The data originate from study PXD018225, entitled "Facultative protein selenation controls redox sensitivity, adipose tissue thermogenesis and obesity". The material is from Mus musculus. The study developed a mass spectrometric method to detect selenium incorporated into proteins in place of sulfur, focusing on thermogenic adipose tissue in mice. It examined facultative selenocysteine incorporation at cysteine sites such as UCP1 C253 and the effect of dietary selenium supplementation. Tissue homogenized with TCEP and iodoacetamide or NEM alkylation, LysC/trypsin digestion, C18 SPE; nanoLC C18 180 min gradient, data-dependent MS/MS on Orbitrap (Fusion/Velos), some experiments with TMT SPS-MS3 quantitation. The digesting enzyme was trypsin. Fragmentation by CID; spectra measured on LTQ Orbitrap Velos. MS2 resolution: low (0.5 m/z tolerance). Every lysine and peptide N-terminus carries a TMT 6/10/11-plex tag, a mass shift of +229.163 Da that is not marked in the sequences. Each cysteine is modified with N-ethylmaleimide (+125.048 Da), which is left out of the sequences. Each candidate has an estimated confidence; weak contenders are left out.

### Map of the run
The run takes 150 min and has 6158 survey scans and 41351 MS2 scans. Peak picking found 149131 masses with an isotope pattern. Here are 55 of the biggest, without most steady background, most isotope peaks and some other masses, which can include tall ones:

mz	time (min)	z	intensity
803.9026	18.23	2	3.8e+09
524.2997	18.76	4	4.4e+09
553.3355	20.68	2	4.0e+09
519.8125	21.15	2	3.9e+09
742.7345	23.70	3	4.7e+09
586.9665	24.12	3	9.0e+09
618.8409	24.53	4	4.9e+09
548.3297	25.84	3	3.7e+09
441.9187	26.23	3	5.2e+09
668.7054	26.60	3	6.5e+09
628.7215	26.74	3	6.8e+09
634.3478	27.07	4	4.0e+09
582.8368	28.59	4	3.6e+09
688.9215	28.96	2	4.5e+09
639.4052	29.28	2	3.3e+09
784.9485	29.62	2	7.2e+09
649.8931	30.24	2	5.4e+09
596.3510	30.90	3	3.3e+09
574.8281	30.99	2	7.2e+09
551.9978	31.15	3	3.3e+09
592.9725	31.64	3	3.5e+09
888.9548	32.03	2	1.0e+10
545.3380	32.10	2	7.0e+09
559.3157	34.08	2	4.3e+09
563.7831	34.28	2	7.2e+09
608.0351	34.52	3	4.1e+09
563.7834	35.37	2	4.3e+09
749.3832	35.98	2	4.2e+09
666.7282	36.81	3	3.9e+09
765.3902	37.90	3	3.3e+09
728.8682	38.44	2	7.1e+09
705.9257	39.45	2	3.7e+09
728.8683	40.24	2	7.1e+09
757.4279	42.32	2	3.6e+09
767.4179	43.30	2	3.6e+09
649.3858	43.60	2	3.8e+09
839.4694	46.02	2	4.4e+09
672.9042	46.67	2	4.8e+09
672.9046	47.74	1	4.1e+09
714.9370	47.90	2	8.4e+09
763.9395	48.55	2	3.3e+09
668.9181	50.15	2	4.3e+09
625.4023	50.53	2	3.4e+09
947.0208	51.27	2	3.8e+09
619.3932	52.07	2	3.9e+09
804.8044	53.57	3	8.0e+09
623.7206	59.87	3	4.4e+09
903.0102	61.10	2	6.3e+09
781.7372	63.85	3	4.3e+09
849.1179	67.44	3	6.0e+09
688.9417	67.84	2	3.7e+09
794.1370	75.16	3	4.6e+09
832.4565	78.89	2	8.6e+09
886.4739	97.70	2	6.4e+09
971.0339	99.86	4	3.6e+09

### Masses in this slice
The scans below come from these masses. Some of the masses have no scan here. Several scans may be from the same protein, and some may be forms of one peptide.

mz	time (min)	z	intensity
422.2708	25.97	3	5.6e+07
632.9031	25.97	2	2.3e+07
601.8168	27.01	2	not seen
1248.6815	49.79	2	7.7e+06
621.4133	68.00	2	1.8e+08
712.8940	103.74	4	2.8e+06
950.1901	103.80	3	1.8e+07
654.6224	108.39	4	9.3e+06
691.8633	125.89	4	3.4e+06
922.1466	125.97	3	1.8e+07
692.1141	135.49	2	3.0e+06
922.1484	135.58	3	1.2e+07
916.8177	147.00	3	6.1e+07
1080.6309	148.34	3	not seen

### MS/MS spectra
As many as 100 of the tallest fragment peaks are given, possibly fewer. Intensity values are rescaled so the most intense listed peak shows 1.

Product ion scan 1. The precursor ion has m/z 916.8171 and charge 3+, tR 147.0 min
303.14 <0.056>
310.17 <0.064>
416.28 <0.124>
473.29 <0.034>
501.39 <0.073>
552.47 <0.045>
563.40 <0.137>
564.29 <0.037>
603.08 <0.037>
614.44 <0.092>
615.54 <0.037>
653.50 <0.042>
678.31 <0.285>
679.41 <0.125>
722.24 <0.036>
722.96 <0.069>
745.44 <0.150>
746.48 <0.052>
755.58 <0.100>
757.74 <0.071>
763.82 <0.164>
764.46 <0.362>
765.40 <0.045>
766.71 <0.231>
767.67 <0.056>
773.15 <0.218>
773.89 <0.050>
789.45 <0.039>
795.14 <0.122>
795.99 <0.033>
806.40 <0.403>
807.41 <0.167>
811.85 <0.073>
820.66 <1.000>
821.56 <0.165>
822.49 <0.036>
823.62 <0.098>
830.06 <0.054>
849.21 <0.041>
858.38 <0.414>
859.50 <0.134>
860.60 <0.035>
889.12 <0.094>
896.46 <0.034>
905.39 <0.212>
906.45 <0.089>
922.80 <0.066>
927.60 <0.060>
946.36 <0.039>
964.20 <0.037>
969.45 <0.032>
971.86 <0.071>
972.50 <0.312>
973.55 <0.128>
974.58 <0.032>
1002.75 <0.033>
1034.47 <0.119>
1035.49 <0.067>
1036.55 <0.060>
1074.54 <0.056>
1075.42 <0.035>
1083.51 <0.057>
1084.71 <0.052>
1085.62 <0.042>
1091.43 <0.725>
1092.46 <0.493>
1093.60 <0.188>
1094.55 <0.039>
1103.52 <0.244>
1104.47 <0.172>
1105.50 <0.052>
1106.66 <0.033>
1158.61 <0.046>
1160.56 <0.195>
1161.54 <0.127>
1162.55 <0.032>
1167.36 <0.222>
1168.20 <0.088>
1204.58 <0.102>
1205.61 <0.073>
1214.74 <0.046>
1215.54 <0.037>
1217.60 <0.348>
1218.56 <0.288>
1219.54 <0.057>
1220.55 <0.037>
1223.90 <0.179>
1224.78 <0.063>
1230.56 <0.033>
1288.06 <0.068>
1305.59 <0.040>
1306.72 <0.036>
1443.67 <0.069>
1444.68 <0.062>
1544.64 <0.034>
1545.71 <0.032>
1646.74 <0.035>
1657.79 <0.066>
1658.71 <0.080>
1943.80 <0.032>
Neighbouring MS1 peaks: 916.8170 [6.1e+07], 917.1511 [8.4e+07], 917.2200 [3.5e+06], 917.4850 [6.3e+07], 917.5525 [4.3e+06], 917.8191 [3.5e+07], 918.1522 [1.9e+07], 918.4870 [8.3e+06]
Peptide candidates:
1) TGILMLNMGGPETLGEVQDFLQR (prob. 99%)
From: Ferrochelatase, mitochondrial (Fech, P22315)
Marked peaks:
416.28  y3
473.29  a3
501.39  b3
563.40  y4
564.29  y4 isotope
614.44  b4
615.54  b4 isotope
653.50  y11++
678.31  y5
679.41  y5 isotope
722.24  b12++
745.44  b5
746.48  b5 isotope
763.82  b13-H2O++
766.71  y13++
773.15  b13++
795.14  y14++
806.40  y6
807.41  y6 isotope
820.66  b14-H2O++
823.62  y15++
858.38  b6 or b15++
889.12  y16++
905.39  y7
906.45  y7 isotope
971.86  b17++
972.50  b7
973.55  b7 isotope
1034.47  y8
1035.49  y8 isotope
1074.54  y9-NH3
1075.42  y9-NH3 isotope
1091.43  y9
1092.46  y9 isotope
1103.52  b8
1104.47  b8 isotope
1160.56  b9
1161.54  b9 isotope
1167.36  b20++
1204.58  y10
1205.61  y10 isotope
1217.60  b10
1218.56  b10 isotope
1223.90  b21++
1305.59  y11
1306.72  y11 isotope
1443.67  b12
1444.68  b12 isotope
1544.64  b13
1545.71  b13 isotope
1657.79  b14
1658.71  b14 isotope

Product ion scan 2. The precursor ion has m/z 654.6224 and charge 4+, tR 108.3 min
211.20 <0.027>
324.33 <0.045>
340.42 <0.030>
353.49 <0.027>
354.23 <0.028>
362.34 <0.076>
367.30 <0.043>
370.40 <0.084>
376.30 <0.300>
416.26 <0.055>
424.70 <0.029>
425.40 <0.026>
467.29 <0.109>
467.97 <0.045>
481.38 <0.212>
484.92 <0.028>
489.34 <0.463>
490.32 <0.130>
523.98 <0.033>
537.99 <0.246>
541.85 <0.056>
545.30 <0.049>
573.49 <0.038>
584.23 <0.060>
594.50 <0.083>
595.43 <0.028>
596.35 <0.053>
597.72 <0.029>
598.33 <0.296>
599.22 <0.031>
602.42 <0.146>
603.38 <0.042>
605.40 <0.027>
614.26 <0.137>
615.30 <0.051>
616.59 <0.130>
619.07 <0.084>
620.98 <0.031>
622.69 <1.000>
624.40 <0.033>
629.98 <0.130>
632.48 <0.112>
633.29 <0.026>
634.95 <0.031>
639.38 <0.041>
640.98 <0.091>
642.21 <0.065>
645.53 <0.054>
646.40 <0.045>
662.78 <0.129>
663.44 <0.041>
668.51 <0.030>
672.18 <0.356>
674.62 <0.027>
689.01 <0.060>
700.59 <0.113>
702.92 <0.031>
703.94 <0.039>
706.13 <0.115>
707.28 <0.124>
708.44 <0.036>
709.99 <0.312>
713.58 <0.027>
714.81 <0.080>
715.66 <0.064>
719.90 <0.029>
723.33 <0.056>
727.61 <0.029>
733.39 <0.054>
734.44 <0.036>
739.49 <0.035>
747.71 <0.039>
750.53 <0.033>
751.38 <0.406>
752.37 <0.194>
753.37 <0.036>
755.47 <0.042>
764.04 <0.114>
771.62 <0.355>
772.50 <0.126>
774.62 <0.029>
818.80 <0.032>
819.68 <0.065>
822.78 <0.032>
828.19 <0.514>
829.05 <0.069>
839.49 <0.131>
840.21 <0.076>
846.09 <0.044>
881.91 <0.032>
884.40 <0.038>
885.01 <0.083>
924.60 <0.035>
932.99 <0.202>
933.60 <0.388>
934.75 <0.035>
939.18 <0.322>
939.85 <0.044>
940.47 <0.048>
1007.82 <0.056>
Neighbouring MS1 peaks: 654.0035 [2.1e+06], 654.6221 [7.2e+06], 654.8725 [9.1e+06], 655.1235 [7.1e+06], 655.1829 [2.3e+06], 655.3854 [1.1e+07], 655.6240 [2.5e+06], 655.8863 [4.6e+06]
Peptide candidates:
1) WPTHPLLIQCFADHILK (prob. 99%)
From: Ferrochelatase, mitochondrial (Fech, P22315)
Marked peaks:
370.40  y4++
376.30  y1
416.26  b1
481.38  b6++
489.34  y2
490.32  y2 isotope
537.99  b7++
594.50  b8++
596.35  b3-H2O
602.42  y3
603.38  y3 isotope
614.26  b3
615.30  b3 isotope
622.69  y13+++
672.18  b14+++
709.99  b15+++
714.81  y9++
733.39  b4-H2O
739.49  y4
751.38  b4
752.37  b4 isotope
771.62  y10++
828.19  y11++
932.99  y13++
939.18  b13++

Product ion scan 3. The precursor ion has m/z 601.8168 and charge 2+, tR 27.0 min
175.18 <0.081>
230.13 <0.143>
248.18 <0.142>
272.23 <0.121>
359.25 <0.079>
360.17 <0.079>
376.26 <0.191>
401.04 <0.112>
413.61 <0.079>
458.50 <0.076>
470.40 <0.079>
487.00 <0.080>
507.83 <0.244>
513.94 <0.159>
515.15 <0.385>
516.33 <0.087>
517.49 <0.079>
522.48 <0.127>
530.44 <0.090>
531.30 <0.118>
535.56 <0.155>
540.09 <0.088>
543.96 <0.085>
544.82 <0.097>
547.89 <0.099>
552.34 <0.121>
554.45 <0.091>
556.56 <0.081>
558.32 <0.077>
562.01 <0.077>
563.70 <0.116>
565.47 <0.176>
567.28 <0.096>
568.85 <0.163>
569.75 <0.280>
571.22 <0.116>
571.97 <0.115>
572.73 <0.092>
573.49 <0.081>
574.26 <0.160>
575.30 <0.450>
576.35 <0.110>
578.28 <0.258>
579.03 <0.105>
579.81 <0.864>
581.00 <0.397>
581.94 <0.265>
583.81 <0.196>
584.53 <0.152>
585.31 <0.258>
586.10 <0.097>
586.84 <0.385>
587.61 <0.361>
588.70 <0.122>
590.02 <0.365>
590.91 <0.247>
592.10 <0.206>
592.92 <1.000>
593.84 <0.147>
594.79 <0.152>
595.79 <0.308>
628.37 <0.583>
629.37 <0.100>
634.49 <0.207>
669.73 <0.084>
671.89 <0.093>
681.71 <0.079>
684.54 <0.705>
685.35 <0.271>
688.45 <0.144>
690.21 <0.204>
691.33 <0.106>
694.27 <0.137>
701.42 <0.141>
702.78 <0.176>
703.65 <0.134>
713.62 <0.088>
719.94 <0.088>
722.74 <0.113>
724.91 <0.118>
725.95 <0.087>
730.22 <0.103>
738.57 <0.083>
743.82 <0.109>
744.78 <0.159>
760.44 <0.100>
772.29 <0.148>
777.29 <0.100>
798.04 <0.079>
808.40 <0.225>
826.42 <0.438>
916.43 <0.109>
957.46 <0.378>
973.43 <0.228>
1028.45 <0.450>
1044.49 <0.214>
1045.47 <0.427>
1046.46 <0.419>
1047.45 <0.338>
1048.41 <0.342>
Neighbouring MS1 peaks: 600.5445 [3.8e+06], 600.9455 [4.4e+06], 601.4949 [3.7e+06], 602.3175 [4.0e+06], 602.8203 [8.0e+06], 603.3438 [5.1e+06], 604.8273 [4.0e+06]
Peptide candidates:
1) GCIPTMAR (prob. 99%)
From: Mitochondrial 2-oxoglutarate/malate carrier protein (Slc25a11, Q9CR62)
Marked peaks:
175.18  y1
359.25  y3-H2O
360.17  y3-NH3
515.15  b2
516.33  b2 isotope
558.32  y5-NH3
575.30  y5
576.35  y5 isotope
592.92  precursor-H2O++
628.37  b3
629.37  b3 isotope
688.45  y6
808.40  b5-H2O
826.42  b5
916.43  y7
957.46  b6
1028.45  b7

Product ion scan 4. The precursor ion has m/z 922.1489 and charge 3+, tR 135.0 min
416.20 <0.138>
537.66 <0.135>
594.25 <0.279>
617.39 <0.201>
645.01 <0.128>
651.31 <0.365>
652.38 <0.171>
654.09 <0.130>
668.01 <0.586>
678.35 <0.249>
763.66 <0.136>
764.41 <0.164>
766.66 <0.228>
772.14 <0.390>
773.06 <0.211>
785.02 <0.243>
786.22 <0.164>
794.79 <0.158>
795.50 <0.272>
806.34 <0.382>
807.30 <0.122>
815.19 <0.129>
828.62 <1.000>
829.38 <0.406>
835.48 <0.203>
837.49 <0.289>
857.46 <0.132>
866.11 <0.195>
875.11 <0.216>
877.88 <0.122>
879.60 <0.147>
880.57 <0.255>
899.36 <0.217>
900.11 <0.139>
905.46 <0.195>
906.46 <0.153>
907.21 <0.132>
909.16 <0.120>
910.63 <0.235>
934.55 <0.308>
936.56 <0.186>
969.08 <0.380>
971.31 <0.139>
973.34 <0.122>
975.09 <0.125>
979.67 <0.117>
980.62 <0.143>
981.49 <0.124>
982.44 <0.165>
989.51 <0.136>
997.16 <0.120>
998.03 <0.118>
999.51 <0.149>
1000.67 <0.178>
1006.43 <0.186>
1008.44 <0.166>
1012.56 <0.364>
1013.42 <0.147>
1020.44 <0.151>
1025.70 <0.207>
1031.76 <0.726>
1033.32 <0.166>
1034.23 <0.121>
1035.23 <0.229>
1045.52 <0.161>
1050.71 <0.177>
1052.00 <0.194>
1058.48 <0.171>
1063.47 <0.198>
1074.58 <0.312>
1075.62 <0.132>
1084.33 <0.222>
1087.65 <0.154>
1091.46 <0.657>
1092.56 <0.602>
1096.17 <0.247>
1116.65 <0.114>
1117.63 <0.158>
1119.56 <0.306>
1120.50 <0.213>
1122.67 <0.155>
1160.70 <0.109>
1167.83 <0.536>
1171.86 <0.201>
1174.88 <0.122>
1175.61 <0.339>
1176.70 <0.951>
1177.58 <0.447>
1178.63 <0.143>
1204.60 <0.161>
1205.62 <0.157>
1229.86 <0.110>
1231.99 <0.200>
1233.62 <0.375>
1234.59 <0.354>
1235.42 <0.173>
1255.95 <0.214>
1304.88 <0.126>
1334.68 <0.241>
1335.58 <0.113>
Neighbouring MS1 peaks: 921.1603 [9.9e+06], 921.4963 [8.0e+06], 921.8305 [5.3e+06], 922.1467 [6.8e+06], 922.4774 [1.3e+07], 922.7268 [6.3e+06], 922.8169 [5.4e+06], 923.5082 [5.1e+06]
Compared with scan 1, this peptide measures about 16.00 Da heavier. The peaks in common include that scan's y3, y5, y6, y7, y9, y10, y13++ and y14++. Moved by the same mass: that scan's b8 to 1119.56, b9 to 1176.70, b10 to 1233.62.
Peptide candidates:
1) TGILM(+15.99)LNMGGPETLGEVQDFLQR (prob. 85%)
2) TGILMLNM(+15.99)GGPETLGEVQDFLQR (prob. 10%)
From: Ferrochelatase, mitochondrial (Fech, P22315)
Marked peaks (top candidate):
416.20  y3
678.35  y5
766.66  y13++
772.14  b13-H2O++
794.79  y14++
806.34  y6
807.30  y6 isotope
828.62  b14-H2O++
837.49  b14++
866.11  b15++
905.46  y7
1091.46  y9
1119.56  b8
1120.50  b8 isotope
1176.70  b9
1177.58  b9 isotope
1204.60  y10
1233.62  b10
1234.59  b10 isotope

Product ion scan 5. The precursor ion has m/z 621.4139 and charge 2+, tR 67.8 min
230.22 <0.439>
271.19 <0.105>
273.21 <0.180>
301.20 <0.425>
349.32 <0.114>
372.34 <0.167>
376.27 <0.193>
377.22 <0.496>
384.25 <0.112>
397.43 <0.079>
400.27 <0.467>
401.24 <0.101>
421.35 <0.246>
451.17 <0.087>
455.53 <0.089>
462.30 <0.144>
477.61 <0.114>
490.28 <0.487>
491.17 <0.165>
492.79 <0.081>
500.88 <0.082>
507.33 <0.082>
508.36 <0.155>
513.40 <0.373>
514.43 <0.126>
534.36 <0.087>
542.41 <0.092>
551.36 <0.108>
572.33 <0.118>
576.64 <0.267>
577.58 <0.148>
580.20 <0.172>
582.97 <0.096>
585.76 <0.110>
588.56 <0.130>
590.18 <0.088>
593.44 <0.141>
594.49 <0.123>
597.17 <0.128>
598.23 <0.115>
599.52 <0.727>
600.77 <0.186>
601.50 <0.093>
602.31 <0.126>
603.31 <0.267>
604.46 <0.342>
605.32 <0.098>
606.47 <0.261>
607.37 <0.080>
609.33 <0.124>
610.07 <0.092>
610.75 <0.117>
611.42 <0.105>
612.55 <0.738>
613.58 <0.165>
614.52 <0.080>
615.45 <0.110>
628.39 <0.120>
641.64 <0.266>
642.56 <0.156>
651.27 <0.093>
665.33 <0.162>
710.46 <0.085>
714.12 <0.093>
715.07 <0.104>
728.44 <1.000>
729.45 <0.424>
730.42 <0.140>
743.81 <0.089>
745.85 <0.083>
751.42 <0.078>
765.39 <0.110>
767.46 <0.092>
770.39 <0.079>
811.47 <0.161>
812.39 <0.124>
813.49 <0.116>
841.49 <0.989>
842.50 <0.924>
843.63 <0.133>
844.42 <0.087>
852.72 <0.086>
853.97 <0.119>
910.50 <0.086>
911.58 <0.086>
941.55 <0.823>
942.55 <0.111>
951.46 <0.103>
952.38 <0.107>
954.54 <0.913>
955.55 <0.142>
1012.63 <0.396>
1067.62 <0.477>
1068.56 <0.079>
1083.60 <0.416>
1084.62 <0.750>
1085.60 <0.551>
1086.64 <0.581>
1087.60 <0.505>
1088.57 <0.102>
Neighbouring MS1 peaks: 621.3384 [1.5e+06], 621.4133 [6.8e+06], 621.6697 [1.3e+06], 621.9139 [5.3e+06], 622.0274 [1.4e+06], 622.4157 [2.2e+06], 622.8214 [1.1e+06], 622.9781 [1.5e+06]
Peptide candidates:
1) AVLTNILLR (prob. 99%)
From: Actin filament-associated protein 1 (Afap1, Q80YS6)
Marked peaks:
271.19  y2-NH3
273.21  a1
301.20  b1
372.34  a2
384.25  y3-NH3
400.27  b2
401.24  y3
513.40  b3
612.55  precursor-H2O++
628.39  y5
710.46  b5-H2O
728.44  b5
729.45  y6
730.42  y6 isotope
841.49  b6
842.50  y7
843.63  y7 isotope
941.55  y8
942.55  y8 isotope
954.54  b7
955.55  b7 isotope
1067.62  b8
1068.56  b8 isotope

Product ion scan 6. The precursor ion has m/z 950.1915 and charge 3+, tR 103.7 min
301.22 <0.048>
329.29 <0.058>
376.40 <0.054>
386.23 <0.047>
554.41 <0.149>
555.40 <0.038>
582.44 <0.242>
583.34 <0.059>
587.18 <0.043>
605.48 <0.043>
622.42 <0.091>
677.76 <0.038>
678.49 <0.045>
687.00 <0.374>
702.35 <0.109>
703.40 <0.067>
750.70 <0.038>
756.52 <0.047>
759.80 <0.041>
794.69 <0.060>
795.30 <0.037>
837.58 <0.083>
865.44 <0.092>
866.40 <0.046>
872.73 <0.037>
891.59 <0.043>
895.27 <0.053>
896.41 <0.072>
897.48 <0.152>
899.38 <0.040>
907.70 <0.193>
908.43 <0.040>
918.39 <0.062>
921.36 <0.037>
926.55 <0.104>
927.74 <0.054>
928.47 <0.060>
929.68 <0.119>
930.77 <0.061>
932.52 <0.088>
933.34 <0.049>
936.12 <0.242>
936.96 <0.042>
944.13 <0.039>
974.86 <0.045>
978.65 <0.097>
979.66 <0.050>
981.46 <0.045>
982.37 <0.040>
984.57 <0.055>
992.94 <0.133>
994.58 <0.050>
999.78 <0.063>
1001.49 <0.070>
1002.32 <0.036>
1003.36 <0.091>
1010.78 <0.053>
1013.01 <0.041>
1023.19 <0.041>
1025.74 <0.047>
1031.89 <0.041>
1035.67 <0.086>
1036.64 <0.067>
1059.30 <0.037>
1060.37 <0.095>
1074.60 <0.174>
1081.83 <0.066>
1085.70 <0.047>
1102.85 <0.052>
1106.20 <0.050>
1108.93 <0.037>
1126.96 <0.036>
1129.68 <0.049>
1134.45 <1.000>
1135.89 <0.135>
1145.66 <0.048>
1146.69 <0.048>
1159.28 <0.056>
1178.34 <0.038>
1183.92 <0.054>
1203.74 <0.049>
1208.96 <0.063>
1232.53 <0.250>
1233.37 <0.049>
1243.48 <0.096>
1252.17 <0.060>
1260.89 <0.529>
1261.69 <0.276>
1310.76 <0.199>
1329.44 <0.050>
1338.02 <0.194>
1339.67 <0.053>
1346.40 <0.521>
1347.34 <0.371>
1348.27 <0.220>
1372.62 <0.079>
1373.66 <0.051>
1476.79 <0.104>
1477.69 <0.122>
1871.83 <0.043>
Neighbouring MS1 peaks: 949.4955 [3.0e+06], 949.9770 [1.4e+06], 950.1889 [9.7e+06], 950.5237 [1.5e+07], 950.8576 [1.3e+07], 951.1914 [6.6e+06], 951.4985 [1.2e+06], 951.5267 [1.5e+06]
Peptide candidates:
1) VGPVPWLGPQTDEAIKGLCER (prob. 99%)
From: Ferrochelatase, mitochondrial (Fech, P22315)
Marked peaks:
301.22  a1
329.29  b1
386.23  b2
554.41  a4
582.44  b4
583.34  b4 isotope
687.00  y9++
702.35  y5
837.58  a6
865.44  b6
866.40  b6 isotope
907.70  y13++
936.12  y14++
978.65  b7
979.66  b7 isotope
992.94  y15++
1035.67  b8
1036.64  b8 isotope
1074.60  b16++
1085.70  y16++
1102.85  b17++
1134.45  y17++
1159.28  b18++
1232.53  y19++
1260.89  y20++
1338.02  b20++
1476.79  b12

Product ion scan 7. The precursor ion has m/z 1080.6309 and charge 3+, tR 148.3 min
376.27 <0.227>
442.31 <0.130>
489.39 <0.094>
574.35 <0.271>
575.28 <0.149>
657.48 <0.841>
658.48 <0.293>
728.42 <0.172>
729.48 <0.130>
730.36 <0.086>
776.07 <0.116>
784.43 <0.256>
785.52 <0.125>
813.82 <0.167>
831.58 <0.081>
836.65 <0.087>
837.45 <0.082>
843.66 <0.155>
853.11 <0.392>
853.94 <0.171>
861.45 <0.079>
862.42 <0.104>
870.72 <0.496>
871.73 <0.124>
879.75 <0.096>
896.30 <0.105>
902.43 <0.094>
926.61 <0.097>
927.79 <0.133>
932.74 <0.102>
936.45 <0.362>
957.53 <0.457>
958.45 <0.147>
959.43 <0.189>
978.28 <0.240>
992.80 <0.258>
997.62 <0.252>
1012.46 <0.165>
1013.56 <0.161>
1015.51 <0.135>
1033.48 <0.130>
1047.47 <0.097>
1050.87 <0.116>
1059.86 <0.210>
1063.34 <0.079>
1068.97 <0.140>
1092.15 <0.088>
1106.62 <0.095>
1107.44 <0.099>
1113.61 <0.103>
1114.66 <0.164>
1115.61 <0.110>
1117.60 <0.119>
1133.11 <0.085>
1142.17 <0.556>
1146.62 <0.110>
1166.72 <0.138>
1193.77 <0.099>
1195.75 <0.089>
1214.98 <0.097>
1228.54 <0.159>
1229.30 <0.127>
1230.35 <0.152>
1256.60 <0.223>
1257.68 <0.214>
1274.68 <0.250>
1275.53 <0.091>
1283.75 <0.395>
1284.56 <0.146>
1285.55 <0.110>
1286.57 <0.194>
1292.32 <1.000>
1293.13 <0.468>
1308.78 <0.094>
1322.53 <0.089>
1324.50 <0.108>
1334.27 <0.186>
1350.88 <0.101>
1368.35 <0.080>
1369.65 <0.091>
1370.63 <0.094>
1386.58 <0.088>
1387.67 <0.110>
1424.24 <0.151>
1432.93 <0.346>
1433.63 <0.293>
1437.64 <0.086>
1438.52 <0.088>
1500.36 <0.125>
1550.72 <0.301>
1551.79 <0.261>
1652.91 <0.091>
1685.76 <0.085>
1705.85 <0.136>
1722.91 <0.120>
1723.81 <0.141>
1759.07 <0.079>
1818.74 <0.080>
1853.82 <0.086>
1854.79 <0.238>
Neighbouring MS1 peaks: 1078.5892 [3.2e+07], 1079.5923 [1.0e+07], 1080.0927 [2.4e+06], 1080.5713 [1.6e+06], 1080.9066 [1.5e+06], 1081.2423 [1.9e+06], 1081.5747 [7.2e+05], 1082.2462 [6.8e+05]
Peptide candidates:
1) VIPLEDPLGPAVITLLLDECPLPTK (prob. 90%)
From: RING finger and SPRY domain-containing protein 1 (Rspry1, Q8BVR6)
Marked peaks:
376.27  y1
442.31  b2
574.35  y3
784.43  y5
785.52  y5 isotope
870.72  b15-H2O++
879.75  b15++
936.45  b16++
992.80  b17++
1012.46  y6
1106.62  b8
1114.66  b19++
1230.35  y20++
1256.60  y8
1257.68  y8 isotope
1369.65  y9
1370.63  y9 isotope
1432.93  b24++

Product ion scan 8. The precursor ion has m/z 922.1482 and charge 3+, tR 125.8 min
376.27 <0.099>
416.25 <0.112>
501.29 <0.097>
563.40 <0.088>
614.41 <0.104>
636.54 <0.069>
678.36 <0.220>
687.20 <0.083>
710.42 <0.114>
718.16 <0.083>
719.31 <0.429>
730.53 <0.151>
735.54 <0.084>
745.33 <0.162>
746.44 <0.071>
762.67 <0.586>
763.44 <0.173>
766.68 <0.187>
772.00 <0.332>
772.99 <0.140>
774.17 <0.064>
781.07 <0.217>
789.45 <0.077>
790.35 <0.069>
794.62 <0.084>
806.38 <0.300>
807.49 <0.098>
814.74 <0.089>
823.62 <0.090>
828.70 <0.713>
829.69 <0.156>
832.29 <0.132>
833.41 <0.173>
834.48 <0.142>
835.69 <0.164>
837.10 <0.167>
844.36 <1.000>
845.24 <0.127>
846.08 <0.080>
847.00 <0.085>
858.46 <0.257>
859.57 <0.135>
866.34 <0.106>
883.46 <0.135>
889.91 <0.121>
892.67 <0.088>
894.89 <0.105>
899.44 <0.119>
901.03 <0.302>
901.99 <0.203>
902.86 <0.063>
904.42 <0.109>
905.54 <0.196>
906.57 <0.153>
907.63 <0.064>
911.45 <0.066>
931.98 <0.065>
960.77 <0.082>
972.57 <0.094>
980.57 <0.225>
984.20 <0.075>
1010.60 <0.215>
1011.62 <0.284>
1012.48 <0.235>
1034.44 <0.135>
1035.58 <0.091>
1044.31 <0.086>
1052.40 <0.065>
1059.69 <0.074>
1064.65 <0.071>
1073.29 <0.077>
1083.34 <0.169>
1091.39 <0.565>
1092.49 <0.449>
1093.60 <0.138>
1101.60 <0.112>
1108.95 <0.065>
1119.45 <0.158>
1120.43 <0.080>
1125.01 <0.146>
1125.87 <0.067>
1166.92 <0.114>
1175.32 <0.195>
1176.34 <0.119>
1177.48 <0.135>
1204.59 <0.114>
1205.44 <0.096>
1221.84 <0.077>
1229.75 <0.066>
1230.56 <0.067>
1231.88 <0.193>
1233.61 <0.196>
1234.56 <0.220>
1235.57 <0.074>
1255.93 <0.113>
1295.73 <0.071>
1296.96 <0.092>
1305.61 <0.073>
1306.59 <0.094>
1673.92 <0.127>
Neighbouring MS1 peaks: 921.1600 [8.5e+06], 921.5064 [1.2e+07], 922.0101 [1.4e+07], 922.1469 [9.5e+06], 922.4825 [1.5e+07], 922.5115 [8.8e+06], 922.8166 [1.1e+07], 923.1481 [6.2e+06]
The same precursor as scan 4, but 9 min earlier. A modification may sit on another residue here, which would move the fragments between the two sites. Recurring here: scan 4's b10, y3, y5, y6, y7, y9, y10 and y13++.
Peptide candidates:
1) TGILMLNM(+15.99)GGPETLGEVQDFLQR (prob. 99%)
From: Ferrochelatase, mitochondrial (Fech, P22315)
Marked peaks:
416.25  y3
501.29  b3
563.40  y4
614.41  b4
678.36  y5
718.16  y12++
730.53  b12++
745.33  b5
746.44  b5 isotope
766.68  y13++
772.00  b13-H2O++
781.07  b13++
789.45  y6-NH3
806.38  y6
807.49  y6 isotope
823.62  y15++
828.70  b14-H2O++
858.46  b6
859.57  b6 isotope
905.54  y7
972.57  b7
1010.60  y18++
1034.44  y8
1035.58  y8 isotope
1044.31  b18++
1091.39  y9
1092.49  y9 isotope
1101.60  b8-H2O or b19++
1175.32  b20++
1204.59  y10
1205.44  y10 isotope
1231.88  b21++
1233.61  b10
1295.73  b22++
1305.61  y11
1673.92  b14

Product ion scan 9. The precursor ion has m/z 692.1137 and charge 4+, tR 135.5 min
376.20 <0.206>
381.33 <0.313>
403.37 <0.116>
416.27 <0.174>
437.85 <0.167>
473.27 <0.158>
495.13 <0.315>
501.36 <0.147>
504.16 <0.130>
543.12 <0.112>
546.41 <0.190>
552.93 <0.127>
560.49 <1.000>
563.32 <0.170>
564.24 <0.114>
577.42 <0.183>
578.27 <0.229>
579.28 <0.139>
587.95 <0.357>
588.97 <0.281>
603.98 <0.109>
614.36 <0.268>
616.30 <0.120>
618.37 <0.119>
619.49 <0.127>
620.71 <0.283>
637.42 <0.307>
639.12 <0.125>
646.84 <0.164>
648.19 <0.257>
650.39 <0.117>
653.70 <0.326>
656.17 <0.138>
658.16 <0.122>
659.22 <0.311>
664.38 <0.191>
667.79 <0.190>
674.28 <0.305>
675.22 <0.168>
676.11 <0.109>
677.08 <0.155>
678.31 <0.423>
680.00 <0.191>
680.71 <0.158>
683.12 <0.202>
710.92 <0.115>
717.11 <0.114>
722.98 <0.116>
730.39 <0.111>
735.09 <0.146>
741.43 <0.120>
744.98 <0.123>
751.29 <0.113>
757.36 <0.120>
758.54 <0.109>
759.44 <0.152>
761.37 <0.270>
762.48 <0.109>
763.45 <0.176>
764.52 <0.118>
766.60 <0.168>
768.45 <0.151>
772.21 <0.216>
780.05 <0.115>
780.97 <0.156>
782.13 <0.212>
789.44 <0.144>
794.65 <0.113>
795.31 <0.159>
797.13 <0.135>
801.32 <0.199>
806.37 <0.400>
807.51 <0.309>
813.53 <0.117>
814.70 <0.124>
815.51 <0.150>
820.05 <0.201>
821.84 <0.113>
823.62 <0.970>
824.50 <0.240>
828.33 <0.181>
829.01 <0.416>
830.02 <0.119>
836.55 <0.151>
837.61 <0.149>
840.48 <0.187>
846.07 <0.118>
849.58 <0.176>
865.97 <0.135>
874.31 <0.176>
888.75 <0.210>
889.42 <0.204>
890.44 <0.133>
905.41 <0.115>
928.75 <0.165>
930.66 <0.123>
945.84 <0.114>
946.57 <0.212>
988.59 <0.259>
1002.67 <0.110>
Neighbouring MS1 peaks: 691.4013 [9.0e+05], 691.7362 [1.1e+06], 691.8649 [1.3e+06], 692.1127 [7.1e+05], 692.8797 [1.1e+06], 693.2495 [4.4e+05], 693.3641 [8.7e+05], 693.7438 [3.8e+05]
Peptide candidates:
1) TGILM(+15.99)LNMGGPETLGEVQDFLQR with an M+1 precursor (prob. 99%)
From: Ferrochelatase, mitochondrial (Fech, P22315)
Marked peaks:
416.27  y3
473.27  a3
501.36  b3
563.32  y4
614.36  b4
653.70  y11++
678.31  y5
730.39  b12++
761.37  b5
762.48  b5 isotope
766.60  y13++
780.97  b13++
806.37  y6
823.62  y15++
865.97  b15++
905.41  y7
930.66  b16++
988.59  b7
1002.67  y18++

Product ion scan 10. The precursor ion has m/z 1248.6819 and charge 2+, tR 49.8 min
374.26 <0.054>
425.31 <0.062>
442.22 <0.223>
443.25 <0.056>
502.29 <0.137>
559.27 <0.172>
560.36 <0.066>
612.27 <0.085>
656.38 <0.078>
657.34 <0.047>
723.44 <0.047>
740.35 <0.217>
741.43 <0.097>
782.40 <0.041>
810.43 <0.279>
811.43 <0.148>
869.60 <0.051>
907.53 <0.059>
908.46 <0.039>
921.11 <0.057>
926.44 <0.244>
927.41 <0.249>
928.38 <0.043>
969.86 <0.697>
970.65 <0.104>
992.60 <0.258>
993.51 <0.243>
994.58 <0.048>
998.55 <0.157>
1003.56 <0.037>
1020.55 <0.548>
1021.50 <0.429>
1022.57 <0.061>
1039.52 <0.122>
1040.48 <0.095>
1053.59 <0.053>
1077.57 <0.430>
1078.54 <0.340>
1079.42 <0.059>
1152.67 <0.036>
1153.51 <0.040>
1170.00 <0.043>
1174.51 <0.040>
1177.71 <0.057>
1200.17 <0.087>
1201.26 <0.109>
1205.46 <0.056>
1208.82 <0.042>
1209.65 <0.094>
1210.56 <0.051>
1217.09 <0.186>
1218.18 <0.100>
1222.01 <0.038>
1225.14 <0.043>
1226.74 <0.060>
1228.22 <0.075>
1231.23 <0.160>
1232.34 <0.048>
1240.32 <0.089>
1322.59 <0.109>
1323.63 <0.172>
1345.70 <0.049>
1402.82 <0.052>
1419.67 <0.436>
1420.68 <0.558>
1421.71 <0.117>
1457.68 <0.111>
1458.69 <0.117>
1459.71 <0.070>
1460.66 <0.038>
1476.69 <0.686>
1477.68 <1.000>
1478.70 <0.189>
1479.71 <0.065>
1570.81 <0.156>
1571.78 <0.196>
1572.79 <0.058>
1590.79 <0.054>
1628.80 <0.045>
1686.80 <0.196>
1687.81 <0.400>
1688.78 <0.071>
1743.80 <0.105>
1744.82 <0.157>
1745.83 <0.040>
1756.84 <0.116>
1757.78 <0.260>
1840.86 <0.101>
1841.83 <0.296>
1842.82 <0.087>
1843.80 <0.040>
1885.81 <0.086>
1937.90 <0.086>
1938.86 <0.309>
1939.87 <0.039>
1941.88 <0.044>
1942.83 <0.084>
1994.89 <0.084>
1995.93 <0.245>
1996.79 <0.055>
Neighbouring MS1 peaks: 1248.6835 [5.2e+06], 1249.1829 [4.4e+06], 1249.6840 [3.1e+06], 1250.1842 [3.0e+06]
Peptide candidates:
1) GSQGPPGPIGPP(+15.99)GLIGEQGIP(+15.99)GPR (prob. 70%)
From: Collagen alpha-3(VI) chain (Col6a3, E9PWQ3), if the peptide is right
Marked peaks:
374.26  b2
425.31  y4-NH3
442.22  y4
443.25  y4 isotope
502.29  b3
559.27  b4
560.36  b4 isotope
612.27  y6
656.38  b5
723.44  y7-NH3
740.35  y7
741.43  y7 isotope
782.40  a7
810.43  b7
811.43  b7 isotope
869.60  y8
907.53  b8
921.11  y19++
926.44  y9
969.86  y20++
992.60  a9
1003.56  b9-NH3
1020.55  b9
1021.50  b9 isotope
1039.52  y10
1040.48  y10 isotope
1077.57  b10
1078.54  b10 isotope
1152.67  y11
1174.51  b11
1209.65  y12
1210.56  y12 isotope
1322.59  y13
1402.82  y14-NH3
1419.67  y14
1457.68  b14
1458.69  y15-H2O
1476.69  y15
1570.81  b15
1571.78  y16-H2O
1686.80  y17
1743.80  y18
1756.84  b17
1840.86  y19
1937.90  y20
1941.88  b19
1994.89  y21

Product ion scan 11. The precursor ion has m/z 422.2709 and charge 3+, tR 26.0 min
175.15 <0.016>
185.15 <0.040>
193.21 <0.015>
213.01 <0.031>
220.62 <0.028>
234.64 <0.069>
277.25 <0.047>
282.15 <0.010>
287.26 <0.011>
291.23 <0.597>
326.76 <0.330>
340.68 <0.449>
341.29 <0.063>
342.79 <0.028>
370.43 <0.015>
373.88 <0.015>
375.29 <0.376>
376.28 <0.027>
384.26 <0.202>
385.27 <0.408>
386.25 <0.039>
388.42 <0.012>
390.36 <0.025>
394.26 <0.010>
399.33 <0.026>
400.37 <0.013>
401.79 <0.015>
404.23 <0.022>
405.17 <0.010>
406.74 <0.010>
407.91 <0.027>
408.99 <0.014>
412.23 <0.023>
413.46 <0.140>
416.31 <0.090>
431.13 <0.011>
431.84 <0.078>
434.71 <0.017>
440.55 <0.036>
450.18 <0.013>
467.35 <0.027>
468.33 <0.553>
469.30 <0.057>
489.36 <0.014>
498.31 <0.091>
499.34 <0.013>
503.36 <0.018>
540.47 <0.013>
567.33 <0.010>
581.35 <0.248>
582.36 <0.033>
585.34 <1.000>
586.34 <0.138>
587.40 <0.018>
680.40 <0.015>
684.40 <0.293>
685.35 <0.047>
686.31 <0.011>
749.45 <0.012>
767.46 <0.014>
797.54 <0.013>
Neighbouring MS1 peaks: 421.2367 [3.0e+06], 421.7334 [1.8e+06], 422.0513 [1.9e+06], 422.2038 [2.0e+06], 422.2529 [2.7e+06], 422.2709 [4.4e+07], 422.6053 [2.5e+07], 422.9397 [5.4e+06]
Peptide candidates:
1) THLVSIPLR (prob. 99%)
From: Actin filament-associated protein 1 (Afap1, Q80YS6)
Marked peaks:
234.64  b2++
291.23  b3++
340.68  b4++
342.79  y6++
375.29  b5-H2O++
384.26  b5++
385.27  y3
386.25  y3 isotope
390.36  y7-H2O++
399.33  y7++
416.31  precursor-H2O+++
431.84  b6-H2O++
498.31  y4
499.34  y4 isotope
581.35  b3
582.36  b3 isotope
585.34  y5
586.34  y5 isotope
684.40  y6
685.35  y6 isotope

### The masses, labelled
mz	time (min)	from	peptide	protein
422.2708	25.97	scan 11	THLVSIPLR	Afap1
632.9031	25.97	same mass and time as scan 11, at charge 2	THLVSIPLR	Afap1
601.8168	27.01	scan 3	GCIPTMAR	Slc25a11
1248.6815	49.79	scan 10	GSQGPPGPIGPP(+15.99)GLIGEQGIP(+15.99)GPR (uncertain)	Col6a3, if the peptide is right
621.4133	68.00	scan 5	AVLTNILLR	Afap1
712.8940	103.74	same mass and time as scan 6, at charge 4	VGPVPWLGPQTDEAIKGLCER	Fech
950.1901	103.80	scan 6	VGPVPWLGPQTDEAIKGLCER	Fech
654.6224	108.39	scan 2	WPTHPLLIQCFADHILK	Fech
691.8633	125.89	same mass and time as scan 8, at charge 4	TGILMLNM(+15.99)GGPETLGEVQDFLQR	Fech
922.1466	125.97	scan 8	TGILMLNM(+15.99)GGPETLGEVQDFLQR	Fech
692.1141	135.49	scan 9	TGILM(+15.99)LNMGGPETLGEVQDFLQR with an M+1 precursor	Fech
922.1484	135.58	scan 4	TGILM(+15.99)LNMGGPETLGEVQDFLQR (site uncertain)	Fech
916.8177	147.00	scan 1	TGILMLNMGGPETLGEVQDFLQR	Fech
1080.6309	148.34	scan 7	VIPLEDPLGPAVITLLLDECPLPTK	Rspry1

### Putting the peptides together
- Scans 1, 2, 4, 6, 8 and 9: 3 peptides of Ferrochelatase, mitochondrial (Fech, P22315). These scans cover residues 68-90, 226-242 and 304-324 of its 422 residues.
- Scans 5 and 11: 2 peptides of Actin filament-associated protein 1 (Afap1, Q80YS6). These scans cover residues 29-37 and 386-394 of its 731 residues.